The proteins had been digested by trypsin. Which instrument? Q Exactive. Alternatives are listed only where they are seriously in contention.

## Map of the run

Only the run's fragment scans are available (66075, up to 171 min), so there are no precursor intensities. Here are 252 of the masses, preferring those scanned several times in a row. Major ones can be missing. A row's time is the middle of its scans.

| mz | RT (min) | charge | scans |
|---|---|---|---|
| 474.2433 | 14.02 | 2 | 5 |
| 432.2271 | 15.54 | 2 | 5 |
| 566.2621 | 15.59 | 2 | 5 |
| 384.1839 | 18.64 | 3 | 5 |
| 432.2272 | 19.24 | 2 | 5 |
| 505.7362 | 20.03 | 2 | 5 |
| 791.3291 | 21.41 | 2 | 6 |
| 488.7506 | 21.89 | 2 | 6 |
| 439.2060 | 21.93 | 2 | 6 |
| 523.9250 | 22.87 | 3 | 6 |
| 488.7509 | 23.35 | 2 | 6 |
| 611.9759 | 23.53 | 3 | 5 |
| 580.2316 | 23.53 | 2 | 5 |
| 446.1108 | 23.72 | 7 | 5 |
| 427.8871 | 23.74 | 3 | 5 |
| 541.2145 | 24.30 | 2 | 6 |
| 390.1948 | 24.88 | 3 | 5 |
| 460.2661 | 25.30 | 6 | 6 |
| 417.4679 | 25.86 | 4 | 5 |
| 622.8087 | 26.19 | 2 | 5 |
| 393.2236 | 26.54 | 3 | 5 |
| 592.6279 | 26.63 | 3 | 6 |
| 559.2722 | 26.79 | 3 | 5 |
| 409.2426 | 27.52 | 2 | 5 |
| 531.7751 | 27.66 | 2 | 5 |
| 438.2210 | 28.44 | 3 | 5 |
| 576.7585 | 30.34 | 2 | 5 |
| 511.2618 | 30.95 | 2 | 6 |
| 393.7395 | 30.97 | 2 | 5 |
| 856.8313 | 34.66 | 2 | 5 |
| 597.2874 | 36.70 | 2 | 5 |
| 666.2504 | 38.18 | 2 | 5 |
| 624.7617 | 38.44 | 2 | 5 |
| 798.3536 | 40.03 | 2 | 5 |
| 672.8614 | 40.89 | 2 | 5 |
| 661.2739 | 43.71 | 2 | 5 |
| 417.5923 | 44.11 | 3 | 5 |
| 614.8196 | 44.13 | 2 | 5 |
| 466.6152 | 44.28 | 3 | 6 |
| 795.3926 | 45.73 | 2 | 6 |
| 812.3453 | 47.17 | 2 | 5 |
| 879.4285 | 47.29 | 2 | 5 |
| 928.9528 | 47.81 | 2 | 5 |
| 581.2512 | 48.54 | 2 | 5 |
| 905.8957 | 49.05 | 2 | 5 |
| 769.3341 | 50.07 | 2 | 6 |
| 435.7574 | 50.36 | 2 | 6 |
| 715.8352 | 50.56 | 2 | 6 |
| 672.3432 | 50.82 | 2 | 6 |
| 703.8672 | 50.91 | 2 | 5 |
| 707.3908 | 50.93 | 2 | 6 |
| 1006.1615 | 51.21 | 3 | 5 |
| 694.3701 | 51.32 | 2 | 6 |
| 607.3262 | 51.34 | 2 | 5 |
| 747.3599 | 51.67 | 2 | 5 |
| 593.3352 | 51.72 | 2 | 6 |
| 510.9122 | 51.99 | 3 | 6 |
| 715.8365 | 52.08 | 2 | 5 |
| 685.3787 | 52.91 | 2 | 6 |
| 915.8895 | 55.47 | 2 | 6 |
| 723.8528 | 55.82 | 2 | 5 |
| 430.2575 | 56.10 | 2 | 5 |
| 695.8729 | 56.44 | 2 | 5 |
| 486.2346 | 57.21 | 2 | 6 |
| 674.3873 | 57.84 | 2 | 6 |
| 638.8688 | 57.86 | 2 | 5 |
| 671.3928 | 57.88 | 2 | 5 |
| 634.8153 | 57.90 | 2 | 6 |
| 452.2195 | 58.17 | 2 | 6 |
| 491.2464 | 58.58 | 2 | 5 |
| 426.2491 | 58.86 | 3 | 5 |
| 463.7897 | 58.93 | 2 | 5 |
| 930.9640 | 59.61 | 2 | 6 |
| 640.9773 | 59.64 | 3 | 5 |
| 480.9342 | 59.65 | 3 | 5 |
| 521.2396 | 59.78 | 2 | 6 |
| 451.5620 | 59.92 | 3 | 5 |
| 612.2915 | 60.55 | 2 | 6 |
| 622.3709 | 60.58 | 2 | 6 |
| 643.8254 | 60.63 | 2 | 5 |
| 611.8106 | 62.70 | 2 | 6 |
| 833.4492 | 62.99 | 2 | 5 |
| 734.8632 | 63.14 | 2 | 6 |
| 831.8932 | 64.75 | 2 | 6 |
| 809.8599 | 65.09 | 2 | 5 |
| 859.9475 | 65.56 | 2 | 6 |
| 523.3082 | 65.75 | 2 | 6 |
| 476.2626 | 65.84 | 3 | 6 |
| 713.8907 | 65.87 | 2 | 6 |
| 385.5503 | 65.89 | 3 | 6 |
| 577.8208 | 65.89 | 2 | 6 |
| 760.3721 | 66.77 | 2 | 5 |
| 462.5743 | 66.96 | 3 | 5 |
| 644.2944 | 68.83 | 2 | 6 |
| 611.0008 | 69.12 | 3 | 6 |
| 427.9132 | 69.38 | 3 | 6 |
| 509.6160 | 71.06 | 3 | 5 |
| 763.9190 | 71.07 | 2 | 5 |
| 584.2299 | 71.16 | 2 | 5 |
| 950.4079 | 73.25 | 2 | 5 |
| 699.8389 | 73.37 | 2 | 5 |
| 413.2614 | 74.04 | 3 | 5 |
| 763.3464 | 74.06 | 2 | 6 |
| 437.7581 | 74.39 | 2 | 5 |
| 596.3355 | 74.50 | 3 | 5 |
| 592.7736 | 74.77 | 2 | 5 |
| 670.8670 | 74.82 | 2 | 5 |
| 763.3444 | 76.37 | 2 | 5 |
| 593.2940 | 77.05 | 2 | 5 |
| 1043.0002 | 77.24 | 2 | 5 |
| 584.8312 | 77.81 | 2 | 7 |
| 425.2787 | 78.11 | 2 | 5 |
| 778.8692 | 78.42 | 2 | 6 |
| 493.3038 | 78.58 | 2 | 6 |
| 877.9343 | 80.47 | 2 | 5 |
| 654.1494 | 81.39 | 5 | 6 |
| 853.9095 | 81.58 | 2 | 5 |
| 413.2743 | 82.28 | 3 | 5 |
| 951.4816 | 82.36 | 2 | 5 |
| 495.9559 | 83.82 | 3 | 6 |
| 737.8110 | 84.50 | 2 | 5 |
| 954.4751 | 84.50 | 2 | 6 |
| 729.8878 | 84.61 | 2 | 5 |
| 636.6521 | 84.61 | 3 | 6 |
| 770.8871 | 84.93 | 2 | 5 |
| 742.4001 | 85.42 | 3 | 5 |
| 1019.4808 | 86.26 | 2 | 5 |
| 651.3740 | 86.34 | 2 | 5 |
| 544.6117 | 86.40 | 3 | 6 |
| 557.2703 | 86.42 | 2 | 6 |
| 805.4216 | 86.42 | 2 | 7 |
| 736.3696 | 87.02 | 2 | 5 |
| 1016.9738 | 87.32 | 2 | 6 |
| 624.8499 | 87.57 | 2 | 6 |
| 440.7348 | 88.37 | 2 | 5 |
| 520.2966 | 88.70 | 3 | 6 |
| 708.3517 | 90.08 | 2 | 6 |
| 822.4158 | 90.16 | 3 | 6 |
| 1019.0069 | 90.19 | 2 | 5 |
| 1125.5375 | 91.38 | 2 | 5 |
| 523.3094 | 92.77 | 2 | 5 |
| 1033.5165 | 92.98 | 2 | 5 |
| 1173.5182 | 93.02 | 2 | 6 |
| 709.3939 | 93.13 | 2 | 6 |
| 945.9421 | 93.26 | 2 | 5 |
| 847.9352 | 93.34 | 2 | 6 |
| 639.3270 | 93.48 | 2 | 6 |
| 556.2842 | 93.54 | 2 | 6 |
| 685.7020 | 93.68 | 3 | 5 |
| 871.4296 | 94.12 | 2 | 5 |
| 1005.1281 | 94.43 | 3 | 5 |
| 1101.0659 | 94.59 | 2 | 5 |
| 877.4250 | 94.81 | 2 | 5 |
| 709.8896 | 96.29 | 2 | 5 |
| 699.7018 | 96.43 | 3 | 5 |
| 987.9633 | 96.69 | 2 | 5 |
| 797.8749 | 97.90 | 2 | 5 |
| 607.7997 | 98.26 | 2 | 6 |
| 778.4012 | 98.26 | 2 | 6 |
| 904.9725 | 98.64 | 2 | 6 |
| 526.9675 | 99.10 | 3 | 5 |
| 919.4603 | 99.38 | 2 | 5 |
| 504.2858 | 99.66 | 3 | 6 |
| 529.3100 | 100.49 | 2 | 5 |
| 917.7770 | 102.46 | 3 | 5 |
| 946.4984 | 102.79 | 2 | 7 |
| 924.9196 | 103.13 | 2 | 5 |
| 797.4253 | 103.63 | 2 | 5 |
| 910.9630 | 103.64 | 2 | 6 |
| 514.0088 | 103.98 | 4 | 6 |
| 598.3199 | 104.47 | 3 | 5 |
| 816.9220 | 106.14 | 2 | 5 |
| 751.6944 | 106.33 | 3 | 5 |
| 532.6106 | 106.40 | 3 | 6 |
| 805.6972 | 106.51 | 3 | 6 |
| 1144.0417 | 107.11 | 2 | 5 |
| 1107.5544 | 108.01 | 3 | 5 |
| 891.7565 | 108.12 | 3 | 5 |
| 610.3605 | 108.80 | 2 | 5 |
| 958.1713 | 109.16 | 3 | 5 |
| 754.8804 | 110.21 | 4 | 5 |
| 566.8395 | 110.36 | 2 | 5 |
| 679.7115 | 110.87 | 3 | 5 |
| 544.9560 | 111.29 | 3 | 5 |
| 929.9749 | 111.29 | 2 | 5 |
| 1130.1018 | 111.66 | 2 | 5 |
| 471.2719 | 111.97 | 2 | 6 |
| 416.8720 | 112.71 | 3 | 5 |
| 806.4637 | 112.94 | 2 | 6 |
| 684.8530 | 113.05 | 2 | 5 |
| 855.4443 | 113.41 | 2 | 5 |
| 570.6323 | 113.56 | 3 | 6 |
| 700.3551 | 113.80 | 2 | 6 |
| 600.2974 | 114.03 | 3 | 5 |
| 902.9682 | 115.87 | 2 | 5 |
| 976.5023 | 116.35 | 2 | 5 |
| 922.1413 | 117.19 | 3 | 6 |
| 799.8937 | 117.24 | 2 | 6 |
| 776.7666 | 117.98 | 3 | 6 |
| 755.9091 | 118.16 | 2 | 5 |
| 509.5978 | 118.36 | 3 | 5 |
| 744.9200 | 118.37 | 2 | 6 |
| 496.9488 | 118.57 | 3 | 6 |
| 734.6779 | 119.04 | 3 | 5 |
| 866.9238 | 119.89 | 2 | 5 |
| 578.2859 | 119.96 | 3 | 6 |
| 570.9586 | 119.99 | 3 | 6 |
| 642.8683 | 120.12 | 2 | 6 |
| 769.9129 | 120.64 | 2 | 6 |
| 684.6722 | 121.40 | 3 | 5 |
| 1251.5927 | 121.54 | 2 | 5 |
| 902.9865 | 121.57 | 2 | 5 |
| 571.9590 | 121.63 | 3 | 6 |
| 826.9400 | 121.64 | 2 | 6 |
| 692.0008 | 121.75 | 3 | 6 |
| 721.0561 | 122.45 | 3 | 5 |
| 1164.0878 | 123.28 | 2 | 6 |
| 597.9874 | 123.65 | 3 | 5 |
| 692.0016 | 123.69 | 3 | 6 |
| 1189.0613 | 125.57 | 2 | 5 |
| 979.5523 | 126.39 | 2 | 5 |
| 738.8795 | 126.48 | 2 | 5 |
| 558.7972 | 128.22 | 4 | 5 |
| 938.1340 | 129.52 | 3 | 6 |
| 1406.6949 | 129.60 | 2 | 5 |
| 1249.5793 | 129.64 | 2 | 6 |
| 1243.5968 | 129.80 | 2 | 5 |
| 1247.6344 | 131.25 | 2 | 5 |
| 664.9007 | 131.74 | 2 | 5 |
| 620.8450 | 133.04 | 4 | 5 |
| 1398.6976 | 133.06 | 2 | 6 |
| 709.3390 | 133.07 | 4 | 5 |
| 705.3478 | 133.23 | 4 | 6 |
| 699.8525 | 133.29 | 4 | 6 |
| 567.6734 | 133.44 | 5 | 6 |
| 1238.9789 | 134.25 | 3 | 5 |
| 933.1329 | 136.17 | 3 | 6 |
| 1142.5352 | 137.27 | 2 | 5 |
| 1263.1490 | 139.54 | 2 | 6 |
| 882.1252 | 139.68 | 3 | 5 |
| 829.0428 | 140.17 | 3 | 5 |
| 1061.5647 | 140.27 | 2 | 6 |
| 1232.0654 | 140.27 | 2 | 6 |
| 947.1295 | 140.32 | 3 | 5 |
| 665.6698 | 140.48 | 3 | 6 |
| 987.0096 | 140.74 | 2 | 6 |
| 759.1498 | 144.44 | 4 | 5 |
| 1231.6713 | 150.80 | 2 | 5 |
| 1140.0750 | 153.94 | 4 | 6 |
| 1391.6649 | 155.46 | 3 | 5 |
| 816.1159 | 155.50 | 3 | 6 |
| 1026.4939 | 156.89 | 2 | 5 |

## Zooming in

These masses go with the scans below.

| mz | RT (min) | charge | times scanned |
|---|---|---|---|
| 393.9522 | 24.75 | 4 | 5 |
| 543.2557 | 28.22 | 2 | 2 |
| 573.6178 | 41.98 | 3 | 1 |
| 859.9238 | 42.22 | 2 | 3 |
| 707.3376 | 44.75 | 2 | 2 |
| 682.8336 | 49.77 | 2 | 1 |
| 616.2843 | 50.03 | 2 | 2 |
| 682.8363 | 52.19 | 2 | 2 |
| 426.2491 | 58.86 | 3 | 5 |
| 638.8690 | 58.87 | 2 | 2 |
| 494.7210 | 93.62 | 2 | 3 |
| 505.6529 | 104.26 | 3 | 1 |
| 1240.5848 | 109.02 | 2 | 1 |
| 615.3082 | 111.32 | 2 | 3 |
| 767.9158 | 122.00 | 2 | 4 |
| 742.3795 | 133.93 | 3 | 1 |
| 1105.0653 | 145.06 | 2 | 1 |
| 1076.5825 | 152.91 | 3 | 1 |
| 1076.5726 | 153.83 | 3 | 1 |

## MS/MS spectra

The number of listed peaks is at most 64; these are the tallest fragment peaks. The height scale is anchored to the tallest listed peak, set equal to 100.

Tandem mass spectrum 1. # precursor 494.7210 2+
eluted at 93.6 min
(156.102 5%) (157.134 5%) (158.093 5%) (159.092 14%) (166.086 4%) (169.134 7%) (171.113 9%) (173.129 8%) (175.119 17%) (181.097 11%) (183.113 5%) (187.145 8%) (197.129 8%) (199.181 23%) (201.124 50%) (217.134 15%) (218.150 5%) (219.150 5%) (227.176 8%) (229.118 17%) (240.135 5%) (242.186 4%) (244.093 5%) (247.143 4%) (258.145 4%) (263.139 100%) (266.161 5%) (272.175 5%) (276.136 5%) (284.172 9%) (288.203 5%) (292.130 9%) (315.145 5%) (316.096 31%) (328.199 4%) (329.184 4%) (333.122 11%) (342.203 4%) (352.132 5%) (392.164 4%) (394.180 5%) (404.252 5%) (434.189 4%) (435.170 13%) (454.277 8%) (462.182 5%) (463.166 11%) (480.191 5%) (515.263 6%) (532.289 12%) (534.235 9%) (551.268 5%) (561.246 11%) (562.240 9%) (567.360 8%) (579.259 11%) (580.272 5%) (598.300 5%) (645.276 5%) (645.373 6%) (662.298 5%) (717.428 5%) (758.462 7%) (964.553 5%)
Marked peaks: 166.086 (y1), 263.139 (y2), 480.191 (b4), 579.259 (b5), 392.164 (y3-H2O), 462.182 (b4-H2O), 463.166 (b4-NH3), 561.246 (b5-H2O), 562.240 (b5-NH3), 662.298 (b6-CH4SO), 158.093 (a2), 551.268 (a5), 352.132 (internal GMY), 394.180 (internal MYV)
Interpretation: QGMYVM(ox)PF 0.98

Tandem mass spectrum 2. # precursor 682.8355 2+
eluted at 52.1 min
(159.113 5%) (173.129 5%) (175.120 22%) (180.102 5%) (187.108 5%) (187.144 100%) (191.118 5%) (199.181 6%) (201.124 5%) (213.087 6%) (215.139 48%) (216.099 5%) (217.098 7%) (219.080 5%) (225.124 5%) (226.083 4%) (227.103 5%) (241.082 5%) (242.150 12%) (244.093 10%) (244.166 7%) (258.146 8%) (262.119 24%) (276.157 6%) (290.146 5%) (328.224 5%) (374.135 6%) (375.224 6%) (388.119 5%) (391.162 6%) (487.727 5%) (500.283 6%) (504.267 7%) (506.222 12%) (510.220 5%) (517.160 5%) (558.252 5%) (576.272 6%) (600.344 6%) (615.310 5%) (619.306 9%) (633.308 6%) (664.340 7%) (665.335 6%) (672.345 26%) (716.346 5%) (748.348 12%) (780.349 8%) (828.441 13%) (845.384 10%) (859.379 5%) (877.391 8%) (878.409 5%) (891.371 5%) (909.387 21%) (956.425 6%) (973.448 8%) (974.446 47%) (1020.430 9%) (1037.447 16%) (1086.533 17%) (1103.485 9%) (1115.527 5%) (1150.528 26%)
Marked peaks: 276.157 (y2), 375.224 (y3), 504.267 (y4), 633.308 (y5), 780.349 (y6), 909.387 (y7), 1037.447 (y8), 1150.528 (y9), 215.139 (b2), 328.224 (b3), 258.146 (y2-H2O), 716.346 (y6-CH4SO), 845.384 (y7-CH4SO), 891.371 (y7-H2O), 973.448 (y8-CH4SO), 510.220 (y8-H2O++), 1086.533 (y9-CH4SO), 187.144 (a2), 242.150 (internal LQ)
Interpretation: TILQEM(ox)EEVEK 0.99

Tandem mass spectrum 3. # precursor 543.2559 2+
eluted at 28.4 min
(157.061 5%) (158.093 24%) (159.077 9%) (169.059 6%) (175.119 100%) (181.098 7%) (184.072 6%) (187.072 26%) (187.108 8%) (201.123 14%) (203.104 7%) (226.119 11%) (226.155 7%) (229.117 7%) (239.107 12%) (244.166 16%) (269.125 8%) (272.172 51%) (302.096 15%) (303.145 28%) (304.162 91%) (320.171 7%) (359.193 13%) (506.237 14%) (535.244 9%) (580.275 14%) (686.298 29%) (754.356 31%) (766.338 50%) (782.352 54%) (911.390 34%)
Marked peaks: 175.119 (y1), 304.162 (y2), 580.275 (y4), 766.338 (y6), 320.171 (b2), 506.237 (b4), 782.352 (b6), 911.390 (b7), 158.093 (y1-NH3), 303.145 (b2-NH3), 754.356 (a6), 159.077 (internal GE-CO), 169.059 (internal GE-H2O), 187.072 (internal GE)
Interpretation: YRGEFEER 0.70

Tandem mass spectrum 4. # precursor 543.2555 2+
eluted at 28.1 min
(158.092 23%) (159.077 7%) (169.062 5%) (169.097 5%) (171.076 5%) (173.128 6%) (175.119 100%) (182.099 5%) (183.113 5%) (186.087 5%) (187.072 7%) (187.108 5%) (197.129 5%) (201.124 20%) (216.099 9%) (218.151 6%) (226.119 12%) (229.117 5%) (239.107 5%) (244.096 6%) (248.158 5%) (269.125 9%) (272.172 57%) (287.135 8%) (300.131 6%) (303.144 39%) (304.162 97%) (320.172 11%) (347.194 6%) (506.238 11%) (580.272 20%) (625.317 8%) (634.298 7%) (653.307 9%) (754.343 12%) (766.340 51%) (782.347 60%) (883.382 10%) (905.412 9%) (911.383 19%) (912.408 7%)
Marked peaks: 175.119 (y1), 304.162 (y2), 580.272 (y4), 766.340 (y6), 320.172 (b2), 506.238 (b4), 653.307 (b5), 782.347 (b6), 911.383 (b7), 158.092 (y1-NH3), 287.135 (y2-NH3), 905.412 (y7-NH3), 303.144 (b2-NH3), 159.077 (internal GE-CO), 169.062 (internal GE-H2O), 187.072 (internal GE)
Interpretation: YRGEFEER 0.80

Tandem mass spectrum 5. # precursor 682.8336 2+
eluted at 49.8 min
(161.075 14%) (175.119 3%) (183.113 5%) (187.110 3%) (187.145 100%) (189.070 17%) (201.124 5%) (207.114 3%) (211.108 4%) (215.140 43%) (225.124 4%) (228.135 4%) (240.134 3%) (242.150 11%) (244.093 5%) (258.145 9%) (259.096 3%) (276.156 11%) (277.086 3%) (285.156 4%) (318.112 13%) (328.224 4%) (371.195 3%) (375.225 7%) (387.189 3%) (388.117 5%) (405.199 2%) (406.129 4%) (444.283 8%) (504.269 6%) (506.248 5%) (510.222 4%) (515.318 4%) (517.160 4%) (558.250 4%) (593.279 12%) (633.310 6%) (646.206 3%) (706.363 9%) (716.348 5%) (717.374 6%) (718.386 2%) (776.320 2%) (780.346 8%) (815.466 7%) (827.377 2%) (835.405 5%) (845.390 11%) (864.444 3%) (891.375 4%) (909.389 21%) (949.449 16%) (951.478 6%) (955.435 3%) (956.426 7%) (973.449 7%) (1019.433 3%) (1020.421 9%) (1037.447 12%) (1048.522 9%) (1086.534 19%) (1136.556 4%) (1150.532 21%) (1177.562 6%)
The same precursor as scan 2, but 2 min earlier. Shared peaks include that scan's y2, y3, y4, y5, y6, y7, y8 and y9.
Marked peaks: 276.156 (y2), 375.225 (y3), 504.269 (y4), 633.310 (y5), 780.346 (y6), 909.389 (y7), 1037.447 (y8), 1150.532 (y9), 215.140 (b2), 328.224 (b3), 258.145 (y2-H2O), 716.348 (y6-CH4SO), 845.390 (y7-CH4SO), 891.375 (y7-H2O), 973.449 (y8-CH4SO), 1019.433 (y8-H2O), 1020.421 (y8-NH3), 510.222 (y8-H2O++), 1086.534 (y9-CH4SO), 187.145 (a2), 242.150 (internal LQ), 277.086 (internal EM(ox)), 371.195 (internal LQE), 388.117 (internal EM(ox)E-H2O), 406.129 (internal EM(ox)E)
Interpretation: TILQEM(ox)EEVEK 0.99
Likely co-fragmented peptide: LNGQSFSDAPTVK (2+, m/z 682.35): 228.135 (b2), 285.156 (b3), 444.283 (y4), 515.318 (y5), 864.444 (y8), 951.478 (y9), 1136.556 (y11)

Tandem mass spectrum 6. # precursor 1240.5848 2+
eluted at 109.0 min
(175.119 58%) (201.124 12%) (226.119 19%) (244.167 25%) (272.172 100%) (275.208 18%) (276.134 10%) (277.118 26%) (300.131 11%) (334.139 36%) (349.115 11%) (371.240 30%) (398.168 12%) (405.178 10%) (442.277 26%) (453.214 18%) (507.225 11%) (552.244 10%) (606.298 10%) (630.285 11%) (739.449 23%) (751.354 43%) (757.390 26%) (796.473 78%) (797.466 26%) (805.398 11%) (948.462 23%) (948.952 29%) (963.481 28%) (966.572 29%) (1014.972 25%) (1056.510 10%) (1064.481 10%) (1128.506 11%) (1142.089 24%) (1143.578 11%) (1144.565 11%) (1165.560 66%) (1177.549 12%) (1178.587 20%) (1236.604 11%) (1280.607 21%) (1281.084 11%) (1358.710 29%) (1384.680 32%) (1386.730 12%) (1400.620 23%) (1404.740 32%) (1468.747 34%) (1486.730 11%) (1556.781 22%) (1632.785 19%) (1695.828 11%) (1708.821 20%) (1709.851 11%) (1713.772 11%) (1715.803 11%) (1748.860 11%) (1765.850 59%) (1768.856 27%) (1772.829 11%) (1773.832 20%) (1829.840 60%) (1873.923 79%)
Marked peaks: 175.119 (y1), 272.172 (y2), 371.240 (y3), 442.277 (y4), 739.449 (y7), 796.473 (y8), 966.572 (y10), 1468.747 (y14), 1715.803 (y16), 1772.829 (y17), 1404.740 (y14-CH4SO), 276.134 (internal GFA), 1773.832 (y17 isotope)
Interpretation: FDGFAVAGC(cam)SPEEM(ox)GIGPSIAVPR 0.90

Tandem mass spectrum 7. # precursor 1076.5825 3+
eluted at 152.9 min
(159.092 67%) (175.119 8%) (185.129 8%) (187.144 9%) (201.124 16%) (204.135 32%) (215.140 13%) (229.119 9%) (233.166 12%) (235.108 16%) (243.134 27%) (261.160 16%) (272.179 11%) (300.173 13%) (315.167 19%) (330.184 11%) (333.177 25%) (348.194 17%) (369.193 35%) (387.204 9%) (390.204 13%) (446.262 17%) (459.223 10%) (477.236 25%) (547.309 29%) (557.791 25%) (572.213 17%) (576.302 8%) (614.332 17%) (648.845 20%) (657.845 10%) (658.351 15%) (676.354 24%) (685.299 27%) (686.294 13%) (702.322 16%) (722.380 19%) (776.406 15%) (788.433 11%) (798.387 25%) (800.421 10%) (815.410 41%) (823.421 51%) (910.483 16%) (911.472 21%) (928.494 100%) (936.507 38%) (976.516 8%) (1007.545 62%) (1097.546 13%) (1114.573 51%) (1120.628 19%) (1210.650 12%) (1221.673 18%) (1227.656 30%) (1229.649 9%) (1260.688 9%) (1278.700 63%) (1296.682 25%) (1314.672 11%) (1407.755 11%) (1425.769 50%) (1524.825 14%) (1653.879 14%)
Marked peaks: no ion series assigned
Interpretation: unidentified

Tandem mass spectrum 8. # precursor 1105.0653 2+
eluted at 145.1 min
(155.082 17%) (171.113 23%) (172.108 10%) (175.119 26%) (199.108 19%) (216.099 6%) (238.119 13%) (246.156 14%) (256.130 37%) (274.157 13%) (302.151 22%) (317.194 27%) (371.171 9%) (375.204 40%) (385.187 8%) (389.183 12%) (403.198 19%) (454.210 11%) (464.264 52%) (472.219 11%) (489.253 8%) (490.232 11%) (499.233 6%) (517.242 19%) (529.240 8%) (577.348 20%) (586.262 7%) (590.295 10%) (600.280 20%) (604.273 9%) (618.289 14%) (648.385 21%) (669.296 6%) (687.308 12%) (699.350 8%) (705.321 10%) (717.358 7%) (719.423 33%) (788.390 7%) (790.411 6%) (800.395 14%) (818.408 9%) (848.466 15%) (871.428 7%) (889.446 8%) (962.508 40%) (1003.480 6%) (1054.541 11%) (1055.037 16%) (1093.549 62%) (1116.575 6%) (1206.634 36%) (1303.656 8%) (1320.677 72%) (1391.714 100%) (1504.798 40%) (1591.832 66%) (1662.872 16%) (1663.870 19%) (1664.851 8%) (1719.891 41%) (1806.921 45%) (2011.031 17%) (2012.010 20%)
Marked peaks: 175.119 (y1), 246.156 (y2), 317.194 (y3), 464.264 (y4), 577.348 (y5), 648.385 (y6), 719.423 (y7), 848.466 (y8), 962.508 (y9), 1093.549 (y10), 1206.634 (y11), 1320.677 (y12), 1391.714 (y13), 1504.798 (y14), 1591.832 (y15), 1662.872 (y16), 1719.891 (y17), 1806.921 (y18), 1054.541 (y21++), 199.108 (b2), 256.130 (b3), 403.198 (b4), 490.232 (b5), 618.289 (b7), 705.321 (b8), 818.408 (b9), 889.446 (b10), 1003.480 (b11), 1116.575 (b12), 1303.656 (y12-NH3), 238.119 (b3-H2O), 385.187 (b4-H2O), 472.219 (b5-H2O), 529.240 (b6-H2O), 600.280 (b7-H2O), 687.308 (b8-H2O), 800.395 (b9-H2O), 871.428 (b10-H2O), 171.113 (a2), 375.204 (a4), 590.295 (a7), 790.411 (a9), 155.082 (internal PG), 216.099 (internal SGA), 302.151 (internal PGF), 389.183 (internal PGFS), 517.242 (internal PGFSGA), 1055.037 (y21++ isotope), 1663.870 (y16 isotope)
Interpretation: TPGFSGASLANLMNEAAIFAAR 0.99

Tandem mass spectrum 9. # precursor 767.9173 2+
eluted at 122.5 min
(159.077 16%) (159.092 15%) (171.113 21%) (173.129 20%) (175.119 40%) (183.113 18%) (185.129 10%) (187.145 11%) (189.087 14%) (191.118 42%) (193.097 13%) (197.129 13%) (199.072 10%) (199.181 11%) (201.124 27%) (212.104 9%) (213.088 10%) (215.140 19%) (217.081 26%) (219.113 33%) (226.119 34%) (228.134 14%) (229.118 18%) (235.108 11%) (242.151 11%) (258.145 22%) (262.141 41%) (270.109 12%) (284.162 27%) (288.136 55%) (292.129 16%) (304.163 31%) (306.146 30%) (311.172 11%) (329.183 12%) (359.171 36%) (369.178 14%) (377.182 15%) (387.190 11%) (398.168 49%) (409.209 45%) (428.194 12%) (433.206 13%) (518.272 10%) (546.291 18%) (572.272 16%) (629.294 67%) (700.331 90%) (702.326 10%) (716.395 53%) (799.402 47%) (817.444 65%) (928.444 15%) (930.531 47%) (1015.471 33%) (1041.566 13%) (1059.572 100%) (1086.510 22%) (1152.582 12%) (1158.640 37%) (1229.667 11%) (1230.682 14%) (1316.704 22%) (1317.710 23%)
Marked peaks: 175.119 (y1), 304.163 (y2), 433.206 (y3), 546.291 (y4), 716.395 (y6), 817.444 (y7), 930.531 (y8), 1059.572 (y9), 1158.640 (y10), 1229.667 (y11), 1316.704 (y12), 219.113 (b2), 306.146 (b3), 377.182 (b4), 1041.566 (y9-H2O), 288.136 (b3-H2O), 359.171 (b4-H2O), 191.118 (a2), 159.077 (internal SA), 171.113 (internal AV), 187.145 (internal LT-CO), 197.129 (internal LT-H2O), 201.124 (internal VE-CO), 215.140 (internal LT), 229.118 (internal VE), 235.108 (internal FS), 258.145 (internal SAV), 387.190 (internal SAVE), 1317.710 (y12 isotope)
Interpretation: AFSAVELTGIIEER 0.99

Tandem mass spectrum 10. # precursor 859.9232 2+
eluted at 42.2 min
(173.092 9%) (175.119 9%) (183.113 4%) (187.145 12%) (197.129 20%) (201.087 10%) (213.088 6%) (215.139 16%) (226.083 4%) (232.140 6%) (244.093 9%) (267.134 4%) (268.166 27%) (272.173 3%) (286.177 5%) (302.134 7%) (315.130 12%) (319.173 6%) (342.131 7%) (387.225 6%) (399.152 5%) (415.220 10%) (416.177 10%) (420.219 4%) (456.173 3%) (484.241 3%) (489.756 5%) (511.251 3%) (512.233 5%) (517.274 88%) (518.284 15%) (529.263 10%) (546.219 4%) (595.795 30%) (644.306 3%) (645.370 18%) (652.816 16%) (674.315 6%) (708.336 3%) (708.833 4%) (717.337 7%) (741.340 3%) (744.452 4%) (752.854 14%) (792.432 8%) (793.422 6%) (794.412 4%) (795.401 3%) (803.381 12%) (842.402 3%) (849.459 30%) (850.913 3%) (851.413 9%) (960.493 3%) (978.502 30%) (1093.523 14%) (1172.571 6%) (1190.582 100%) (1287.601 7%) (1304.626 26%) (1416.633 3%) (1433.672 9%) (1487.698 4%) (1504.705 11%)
Marked peaks: 175.119 (y1), 232.140 (y2), 319.173 (y3), 420.219 (y4), 517.274 (y5), 645.370 (y6), 792.432 (y7), 849.459 (y8), 978.502 (y9), 489.756 (y9++), 1093.523 (y10), 1190.582 (y11), 595.795 (y11++), 1304.626 (y12), 652.816 (y12++), 1433.672 (y13), 717.337 (y13++), 1504.705 (y14), 752.854 (y14++), 803.381 (y15++), 215.139 (b2), 286.177 (b3), 415.220 (b4), 529.263 (b5), 741.340 (b7), 1487.698 (b14), 960.493 (y9-H2O), 1172.571 (y11-H2O), 1287.601 (y12-NH3), 644.306 (y12-NH3++), 1416.633 (y13-NH3), 708.336 (y13-H2O++), 197.129 (b2-H2O), 268.166 (b3-H2O), 511.251 (b5-H2O), 512.233 (b5-NH3), 187.145 (a2), 387.225 (a4), 850.913 (precursor-H2O++), 851.413 (precursor-NH3++), 173.092 (internal TA), 201.087 (internal AE), 213.088 (internal PD), 226.083 (internal EN-H2O), 244.093 (internal EN), 302.134 (internal TAE), 315.130 (internal AEN), 342.131 (internal PDE), 399.152 (internal PDEG), 416.177 (internal TAEN), 456.173 (internal ENPD), 546.219 (internal PDEGF), 674.315 (internal PDEGFK), 708.833 (y13-H2O++ isotope)
Interpretation: ITAENPDEGFKPTSGR 0.99

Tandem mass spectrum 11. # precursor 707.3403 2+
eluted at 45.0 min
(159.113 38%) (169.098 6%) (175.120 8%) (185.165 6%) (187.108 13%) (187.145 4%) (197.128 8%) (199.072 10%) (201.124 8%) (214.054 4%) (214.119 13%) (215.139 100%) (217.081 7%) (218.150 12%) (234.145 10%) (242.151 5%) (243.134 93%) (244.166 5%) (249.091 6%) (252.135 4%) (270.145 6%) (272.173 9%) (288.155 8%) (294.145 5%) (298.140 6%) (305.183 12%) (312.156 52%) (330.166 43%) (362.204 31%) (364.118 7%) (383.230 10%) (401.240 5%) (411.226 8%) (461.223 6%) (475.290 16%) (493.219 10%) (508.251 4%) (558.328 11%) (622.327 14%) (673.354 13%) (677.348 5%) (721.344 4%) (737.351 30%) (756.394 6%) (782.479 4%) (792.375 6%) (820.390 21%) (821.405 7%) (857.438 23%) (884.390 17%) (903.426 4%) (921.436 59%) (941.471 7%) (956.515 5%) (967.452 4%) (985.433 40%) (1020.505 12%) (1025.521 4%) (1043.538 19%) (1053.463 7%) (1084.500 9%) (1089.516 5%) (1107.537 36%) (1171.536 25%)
Marked peaks: 218.150 (y2), 305.183 (y3), 362.204 (y4), 475.290 (y5), 622.327 (y6), 737.351 (y7), 884.390 (y8), 985.433 (y9), 493.219 (y9++), 1084.500 (y10), 1171.536 (y11), 243.134 (b2), 330.166 (b3), 201.124 (y2-NH3), 288.155 (y3-NH3), 558.328 (y6-CH4SO), 673.354 (y7-CH4SO), 820.390 (y8-CH4SO), 921.436 (y9-CH4SO), 461.223 (y9-CH4SO++), 1020.505 (y10-CH4SO), 1107.537 (y11-CH4SO), 312.156 (b3-H2O), 411.226 (b4-H2O), 215.139 (a2), 159.113 (internal SV-CO), 169.098 (internal SV-H2O), 187.108 (internal SV), 199.072 (internal ES-H2O), 217.081 (internal ES), 249.091 (internal TM(ox)), 364.118 (internal TM(ox)D)
Interpretation: LESVTM(ox)DM(ox)LGSAK 0.99

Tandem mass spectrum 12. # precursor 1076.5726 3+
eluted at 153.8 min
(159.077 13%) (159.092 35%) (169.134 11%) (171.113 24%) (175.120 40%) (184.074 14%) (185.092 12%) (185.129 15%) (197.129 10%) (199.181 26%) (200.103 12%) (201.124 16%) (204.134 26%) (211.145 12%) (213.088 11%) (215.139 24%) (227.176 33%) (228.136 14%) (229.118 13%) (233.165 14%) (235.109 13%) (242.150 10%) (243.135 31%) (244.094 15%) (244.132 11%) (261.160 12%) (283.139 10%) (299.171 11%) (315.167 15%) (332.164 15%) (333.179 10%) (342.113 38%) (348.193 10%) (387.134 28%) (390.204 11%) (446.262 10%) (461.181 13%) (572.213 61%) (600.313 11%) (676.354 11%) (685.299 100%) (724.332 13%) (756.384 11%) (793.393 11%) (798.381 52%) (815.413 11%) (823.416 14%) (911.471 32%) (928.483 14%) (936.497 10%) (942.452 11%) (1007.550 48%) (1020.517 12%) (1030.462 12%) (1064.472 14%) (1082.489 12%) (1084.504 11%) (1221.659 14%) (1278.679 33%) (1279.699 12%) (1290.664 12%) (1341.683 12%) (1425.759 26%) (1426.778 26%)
Marked peaks: no ion series assigned
Interpretation: no peptide assigned

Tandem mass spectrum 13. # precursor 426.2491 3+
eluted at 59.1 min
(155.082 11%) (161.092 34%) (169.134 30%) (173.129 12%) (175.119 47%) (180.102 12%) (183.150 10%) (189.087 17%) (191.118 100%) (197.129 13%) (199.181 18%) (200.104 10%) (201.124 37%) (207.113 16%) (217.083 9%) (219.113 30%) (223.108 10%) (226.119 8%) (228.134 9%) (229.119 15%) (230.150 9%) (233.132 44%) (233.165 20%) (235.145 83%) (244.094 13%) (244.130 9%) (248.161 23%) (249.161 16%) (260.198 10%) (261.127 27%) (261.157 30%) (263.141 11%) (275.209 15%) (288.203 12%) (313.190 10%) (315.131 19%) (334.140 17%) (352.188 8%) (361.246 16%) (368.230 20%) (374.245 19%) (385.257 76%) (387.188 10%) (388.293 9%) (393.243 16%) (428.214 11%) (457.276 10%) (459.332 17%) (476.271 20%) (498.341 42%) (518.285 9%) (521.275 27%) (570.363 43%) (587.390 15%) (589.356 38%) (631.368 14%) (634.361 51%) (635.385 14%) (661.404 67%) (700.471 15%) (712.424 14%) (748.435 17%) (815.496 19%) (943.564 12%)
Marked peaks: 275.209 (y2), 388.293 (y3), 459.332 (y4), 587.390 (y5), 700.471 (y6), 815.496 (y7), 943.564 (y9), 263.141 (b2), 570.363 (y5-NH3), 235.145 (a2)
Interpretation: YVAGADLQALKK 0.99

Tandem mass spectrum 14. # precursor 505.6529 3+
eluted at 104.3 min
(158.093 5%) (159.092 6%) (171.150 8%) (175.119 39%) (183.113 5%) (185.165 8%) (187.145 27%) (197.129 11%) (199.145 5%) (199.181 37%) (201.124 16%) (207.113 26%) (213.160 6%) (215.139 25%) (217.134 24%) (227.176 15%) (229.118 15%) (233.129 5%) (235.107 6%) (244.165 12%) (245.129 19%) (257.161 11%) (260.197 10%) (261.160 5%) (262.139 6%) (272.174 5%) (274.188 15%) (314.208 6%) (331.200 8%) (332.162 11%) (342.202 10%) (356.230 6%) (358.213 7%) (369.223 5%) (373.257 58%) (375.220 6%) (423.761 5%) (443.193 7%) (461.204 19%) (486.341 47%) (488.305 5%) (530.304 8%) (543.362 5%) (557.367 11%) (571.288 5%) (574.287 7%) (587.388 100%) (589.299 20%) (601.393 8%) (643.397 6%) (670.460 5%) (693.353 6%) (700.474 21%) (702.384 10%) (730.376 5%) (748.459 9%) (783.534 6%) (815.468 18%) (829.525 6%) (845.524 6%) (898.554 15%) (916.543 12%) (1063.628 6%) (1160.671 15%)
Marked peaks: 175.119 (y1), 274.188 (y2), 373.257 (y3), 486.341 (y4), 587.388 (y5), 700.474 (y6), 916.543 (y8), 1160.671 (y10), 227.176 (b2), 815.468 (b7), 158.093 (y1-NH3), 257.161 (y2-NH3), 356.230 (y3-NH3), 199.181 (a2), 171.150 (internal VV-CO), 185.165 (internal IV-CO), 187.145 (internal IT-CO), 197.129 (internal IT-H2O), 199.145 (internal VV), 207.113 (internal FS-CO), 213.160 (internal IV), 215.139 (internal IT), 217.134 (internal PF-CO), 235.107 (internal FS), 245.129 (internal PF), 314.208 (internal TIV), 332.162 (internal PFS), 461.204 (internal PFSE), 574.287 (internal PFSEI)
Interpretation: IIKPFSEITIVVR 0.99

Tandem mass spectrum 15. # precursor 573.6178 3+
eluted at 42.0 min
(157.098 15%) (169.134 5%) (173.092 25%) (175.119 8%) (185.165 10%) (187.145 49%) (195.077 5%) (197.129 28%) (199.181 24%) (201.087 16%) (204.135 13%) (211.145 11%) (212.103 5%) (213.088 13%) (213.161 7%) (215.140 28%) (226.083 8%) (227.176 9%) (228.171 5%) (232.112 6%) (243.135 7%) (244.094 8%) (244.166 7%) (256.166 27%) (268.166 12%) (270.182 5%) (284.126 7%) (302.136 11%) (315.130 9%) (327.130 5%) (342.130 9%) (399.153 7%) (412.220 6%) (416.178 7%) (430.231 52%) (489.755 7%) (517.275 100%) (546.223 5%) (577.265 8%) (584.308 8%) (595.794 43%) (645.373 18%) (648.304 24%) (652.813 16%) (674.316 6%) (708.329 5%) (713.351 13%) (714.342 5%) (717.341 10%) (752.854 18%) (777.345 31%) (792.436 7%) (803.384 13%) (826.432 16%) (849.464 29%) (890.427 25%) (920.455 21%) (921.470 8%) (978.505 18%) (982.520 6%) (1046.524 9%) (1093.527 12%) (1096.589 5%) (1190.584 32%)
The same neutral mass as scan 10, at another charge and at about the same time. Recurring here: scan 10's y9++, y10, y11, y11++, y12++, y13++, y14++ and y15++.
Marked peaks: 175.119 (y1), 517.275 (y5), 645.373 (y6), 792.436 (y7), 849.464 (y8), 978.505 (y9), 489.755 (y9++), 1093.527 (y10), 1190.584 (y11), 595.794 (y11++), 652.813 (y12++), 717.341 (y13++), 752.854 (y14++), 803.384 (y15++), 215.140 (b2), 708.329 (y13-H2O++), 197.129 (b2-H2O), 268.166 (b3-H2O), 187.145 (a2), 173.092 (internal TA), 201.087 (internal AE), 212.103 (internal NP), 213.088 (internal PD), 226.083 (internal EN-H2O), 244.094 (internal EN), 284.126 (internal TAE-H2O), 302.136 (internal TAE), 315.130 (internal AEN), 327.130 (internal NPD), 342.130 (internal PDE), 399.153 (internal PDEG), 416.178 (internal TAEN), 546.223 (internal PDEGF), 674.316 (internal PDEGFK)
Interpretation: ITAENPDEGFKPTSGR 0.99

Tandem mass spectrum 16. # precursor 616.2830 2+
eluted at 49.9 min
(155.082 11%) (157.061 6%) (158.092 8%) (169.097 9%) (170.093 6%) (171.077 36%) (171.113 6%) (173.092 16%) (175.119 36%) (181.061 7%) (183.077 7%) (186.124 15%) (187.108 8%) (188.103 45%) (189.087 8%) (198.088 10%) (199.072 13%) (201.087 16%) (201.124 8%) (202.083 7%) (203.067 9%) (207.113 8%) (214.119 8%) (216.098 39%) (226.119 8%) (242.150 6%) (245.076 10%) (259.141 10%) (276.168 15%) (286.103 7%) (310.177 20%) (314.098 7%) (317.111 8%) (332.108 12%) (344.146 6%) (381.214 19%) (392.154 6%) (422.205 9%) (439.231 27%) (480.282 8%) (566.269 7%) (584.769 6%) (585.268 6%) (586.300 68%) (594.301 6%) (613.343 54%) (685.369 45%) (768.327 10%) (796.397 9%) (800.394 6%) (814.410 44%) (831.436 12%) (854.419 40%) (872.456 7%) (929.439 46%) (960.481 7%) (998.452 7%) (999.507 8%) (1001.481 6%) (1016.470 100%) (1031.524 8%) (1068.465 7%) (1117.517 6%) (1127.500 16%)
Marked peaks: 175.119 (y1), 276.168 (y2), 439.231 (y3), 586.300 (y4), 685.369 (y5), 814.410 (y6), 929.439 (y7), 1016.470 (y8), 1117.517 (y9), 216.098 (b2), 158.092 (y1-NH3), 259.141 (y2-NH3), 422.205 (y3-NH3), 796.397 (y6-H2O), 998.452 (y8-H2O), 198.088 (b2-H2O), 199.072 (b2-NH3), 286.103 (b3-NH3), 188.103 (a2), 171.077 (internal TS-H2O), 189.087 (internal TS), 203.067 (internal SD), 245.076 (internal DE), 314.098 (internal SDE-H2O), 332.108 (internal SDE), 344.146 (internal DEV)
Interpretation: NTSDEVFYTR 0.99

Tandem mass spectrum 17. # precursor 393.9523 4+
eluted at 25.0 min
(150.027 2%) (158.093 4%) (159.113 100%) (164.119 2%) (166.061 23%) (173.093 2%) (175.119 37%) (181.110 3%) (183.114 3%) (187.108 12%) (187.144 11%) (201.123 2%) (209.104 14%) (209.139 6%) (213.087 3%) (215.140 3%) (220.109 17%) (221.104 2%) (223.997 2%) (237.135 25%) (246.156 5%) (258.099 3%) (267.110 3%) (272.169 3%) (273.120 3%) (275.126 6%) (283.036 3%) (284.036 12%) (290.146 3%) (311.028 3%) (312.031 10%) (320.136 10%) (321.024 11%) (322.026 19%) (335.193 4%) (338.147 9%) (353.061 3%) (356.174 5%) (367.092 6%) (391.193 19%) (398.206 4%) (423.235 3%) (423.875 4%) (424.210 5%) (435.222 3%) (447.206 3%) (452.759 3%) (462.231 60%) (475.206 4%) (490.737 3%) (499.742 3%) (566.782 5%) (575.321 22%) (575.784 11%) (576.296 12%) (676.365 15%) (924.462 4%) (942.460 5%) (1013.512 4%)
Marked peaks: 175.119 (y1), 290.146 (y2), 391.193 (y3), 462.231 (y4), 575.321 (y5), 676.365 (y6), 942.460 (y8), 1013.512 (y9), 575.784 (y10++), 187.108 (b2), 423.235 (b4), 499.742 (b9++), 158.093 (y1-NH3), 273.120 (y2-NH3), 398.206 (y7-H2O++), 924.462 (y8-H2O), 566.782 (y10-H2O++), 490.737 (b9-H2O++), 159.113 (a2), 173.093 (internal AT), 181.110 (internal HA-CO), 187.144 (internal TL-CO), 209.104 (internal HA), 209.139 (internal VH-CO), 215.140 (internal TL), 237.135 (internal VH), 267.110 (internal EH), 275.126 (internal HH), 320.136 (internal HAE-H2O), 338.147 (internal HAE), 475.206 (internal HHAE)
Interpretation: SVVHHAEHTLATDR 0.99

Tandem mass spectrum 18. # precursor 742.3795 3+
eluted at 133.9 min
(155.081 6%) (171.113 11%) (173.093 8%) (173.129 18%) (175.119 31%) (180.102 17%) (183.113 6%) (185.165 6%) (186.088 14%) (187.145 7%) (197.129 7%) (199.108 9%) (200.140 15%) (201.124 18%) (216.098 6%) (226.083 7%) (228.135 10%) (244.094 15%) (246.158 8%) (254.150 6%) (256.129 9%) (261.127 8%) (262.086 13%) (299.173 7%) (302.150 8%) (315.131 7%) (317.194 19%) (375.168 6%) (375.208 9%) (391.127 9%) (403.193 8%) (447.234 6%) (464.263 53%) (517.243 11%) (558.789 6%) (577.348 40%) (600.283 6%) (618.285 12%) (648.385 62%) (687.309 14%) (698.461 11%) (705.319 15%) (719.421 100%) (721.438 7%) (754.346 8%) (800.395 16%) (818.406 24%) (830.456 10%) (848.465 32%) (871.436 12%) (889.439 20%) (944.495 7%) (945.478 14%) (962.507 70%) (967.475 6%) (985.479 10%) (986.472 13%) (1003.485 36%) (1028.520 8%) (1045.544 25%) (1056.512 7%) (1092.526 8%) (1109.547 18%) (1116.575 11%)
Relative to scan 8, this peptide measures about 16.00 Da heavier. The peaks in common include scan 8's y2, y3, y4, y5, y6, y7, y8 and y9. Moved by the same mass: that scan's y10 to 1109.547.
Marked peaks: 175.119 (y1), 246.158 (y2), 317.194 (y3), 464.263 (y4), 577.348 (y5), 648.385 (y6), 719.421 (y7), 848.465 (y8), 962.507 (y9), 1109.547 (y10), 199.108 (b2), 256.129 (b3), 618.285 (b7), 705.319 (b8), 818.406 (b9), 889.439 (b10), 1003.485 (b11), 1116.575 (b12), 447.234 (y4-NH3), 830.456 (y8-H2O), 944.495 (y9-H2O), 945.478 (y9-NH3), 1045.544 (y10-CH4SO), 1092.526 (y10-NH3), 600.283 (b7-H2O), 687.309 (b8-H2O), 800.395 (b9-H2O), 871.436 (b10-H2O), 171.113 (a2), 228.135 (a3), 155.081 (internal PG), 173.129 (internal SL-CO), 183.113 (internal SL-H2O), 186.088 (internal AN), 201.124 (internal SL), 216.098 (internal SGA), 226.083 (internal NE-H2O), 244.094 (internal NE), 261.127 (internal LM(ox)), 262.086 (internal M(ox)N), 299.173 (internal LAN), 302.150 (internal PGF), 315.131 (internal NEA), 375.168 (internal NLM(ox)), 391.127 (internal M(ox)NE), 517.243 (internal PGFSGA)
Interpretation: TPGFSGASLANLM(ox)NEAAIFAAR 0.99

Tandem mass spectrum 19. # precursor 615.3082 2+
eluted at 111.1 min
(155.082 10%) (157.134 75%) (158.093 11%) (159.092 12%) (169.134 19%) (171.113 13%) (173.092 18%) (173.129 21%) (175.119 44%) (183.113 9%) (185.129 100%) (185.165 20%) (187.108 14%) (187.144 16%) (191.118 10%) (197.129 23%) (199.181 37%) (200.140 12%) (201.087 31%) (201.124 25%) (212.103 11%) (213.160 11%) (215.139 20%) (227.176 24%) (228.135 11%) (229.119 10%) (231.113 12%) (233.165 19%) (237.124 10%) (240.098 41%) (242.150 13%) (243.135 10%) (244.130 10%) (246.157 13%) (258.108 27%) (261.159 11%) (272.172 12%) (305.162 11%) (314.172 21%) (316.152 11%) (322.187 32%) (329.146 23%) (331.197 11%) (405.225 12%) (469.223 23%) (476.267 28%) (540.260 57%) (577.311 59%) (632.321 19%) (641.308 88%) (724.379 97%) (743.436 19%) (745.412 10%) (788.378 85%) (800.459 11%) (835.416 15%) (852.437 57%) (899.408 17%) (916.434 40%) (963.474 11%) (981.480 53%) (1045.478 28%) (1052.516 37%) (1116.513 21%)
Marked peaks: no ion series assigned
Interpretation: no confident match

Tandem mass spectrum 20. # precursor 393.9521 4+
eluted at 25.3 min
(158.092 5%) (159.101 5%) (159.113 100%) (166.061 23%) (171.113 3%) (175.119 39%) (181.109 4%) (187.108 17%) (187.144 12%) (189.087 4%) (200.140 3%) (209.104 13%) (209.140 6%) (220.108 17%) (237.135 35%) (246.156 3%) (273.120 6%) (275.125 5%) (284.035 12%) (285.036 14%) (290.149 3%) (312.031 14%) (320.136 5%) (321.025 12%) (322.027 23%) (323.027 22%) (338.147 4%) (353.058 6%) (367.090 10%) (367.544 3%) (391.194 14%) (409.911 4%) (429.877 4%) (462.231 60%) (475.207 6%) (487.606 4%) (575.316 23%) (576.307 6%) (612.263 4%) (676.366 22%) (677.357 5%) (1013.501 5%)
Same precursor as scan 17 and at about the same time. Shared peaks include scan 17's b2, y1, y2, y3, y4, y5, y6 and y9.
Marked peaks: 175.119 (y1), 290.149 (y2), 391.194 (y3), 462.231 (y4), 575.316 (y5), 676.366 (y6), 1013.501 (y9), 429.877 (y11+++), 187.108 (b2), 158.092 (y1-NH3), 273.120 (y2-NH3), 159.113 (a2), 181.109 (internal HA-CO), 209.104 (internal HA), 209.140 (internal VH-CO), 237.135 (internal VH), 275.125 (internal HH), 320.136 (internal HAE-H2O), 338.147 (internal HAE), 475.207 (internal HHAE)
Interpretation: SVVHHAEHTLATDR 0.99

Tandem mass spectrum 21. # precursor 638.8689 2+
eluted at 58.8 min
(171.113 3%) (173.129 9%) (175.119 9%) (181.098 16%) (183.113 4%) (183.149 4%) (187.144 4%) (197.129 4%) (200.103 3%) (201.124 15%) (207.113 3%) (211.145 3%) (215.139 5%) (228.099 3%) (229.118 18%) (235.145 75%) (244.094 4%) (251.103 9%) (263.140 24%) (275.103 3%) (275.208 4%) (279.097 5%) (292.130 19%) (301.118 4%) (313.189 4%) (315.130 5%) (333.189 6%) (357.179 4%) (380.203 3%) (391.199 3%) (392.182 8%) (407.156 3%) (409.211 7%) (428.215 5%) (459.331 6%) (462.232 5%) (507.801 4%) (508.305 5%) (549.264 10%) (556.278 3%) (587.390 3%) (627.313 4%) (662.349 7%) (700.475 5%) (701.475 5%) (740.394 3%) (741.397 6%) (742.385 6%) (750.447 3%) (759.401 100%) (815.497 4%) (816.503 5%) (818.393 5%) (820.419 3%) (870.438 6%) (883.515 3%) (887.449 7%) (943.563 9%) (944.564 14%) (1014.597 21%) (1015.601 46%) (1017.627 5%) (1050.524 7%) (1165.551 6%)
Same neutral mass as scan 13, in a different charge state and at about the same time. The peaks in common include that scan's b2, y2, y4, y5, y6, y7 and y9.
Marked peaks: 275.208 (y2), 459.331 (y4), 587.390 (y5), 700.475 (y6), 815.497 (y7), 943.563 (y9), 1014.597 (y10), 507.801 (y10++), 263.140 (b2), 391.199 (b4), 462.232 (b5), 235.145 (a2), 200.103 (internal AGA), 244.094 (internal GAD), 313.189 (internal LQA), 315.130 (internal AGAD), 357.179 (internal DLQ), 428.215 (internal ADLQ)
Interpretation: YVAGADLQALKK 0.99

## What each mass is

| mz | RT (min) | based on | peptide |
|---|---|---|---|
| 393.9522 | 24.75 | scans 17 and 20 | SVVHHAEHTLATDR |
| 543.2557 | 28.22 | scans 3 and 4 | YRGEFEER (uncertain) |
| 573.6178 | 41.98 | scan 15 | ITAENPDEGFKPTSGR |
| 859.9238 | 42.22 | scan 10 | ITAENPDEGFKPTSGR |
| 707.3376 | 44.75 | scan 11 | LESVTM(ox)DM(ox)LGSAK |
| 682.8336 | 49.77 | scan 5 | TILQEM(ox)EEVEK |
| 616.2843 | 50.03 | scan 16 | NTSDEVFYTR |
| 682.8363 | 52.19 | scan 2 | TILQEM(ox)EEVEK |
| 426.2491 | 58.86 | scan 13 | YVAGADLQALKK |
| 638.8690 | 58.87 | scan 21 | YVAGADLQALKK |
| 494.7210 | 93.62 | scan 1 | QGMYVM(ox)PF |
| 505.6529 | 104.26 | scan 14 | IIKPFSEITIVVR |
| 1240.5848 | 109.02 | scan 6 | FDGFAVAGC(cam)SPEEM(ox)GIGPSIAVPR |
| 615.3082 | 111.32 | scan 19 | no label |
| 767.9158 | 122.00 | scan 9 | AFSAVELTGIIEER |
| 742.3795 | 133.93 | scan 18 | TPGFSGASLANLM(ox)NEAAIFAAR |
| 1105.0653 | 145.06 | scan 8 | TPGFSGASLANLMNEAAIFAAR |
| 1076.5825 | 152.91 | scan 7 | no label |
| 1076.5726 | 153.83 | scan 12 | no label |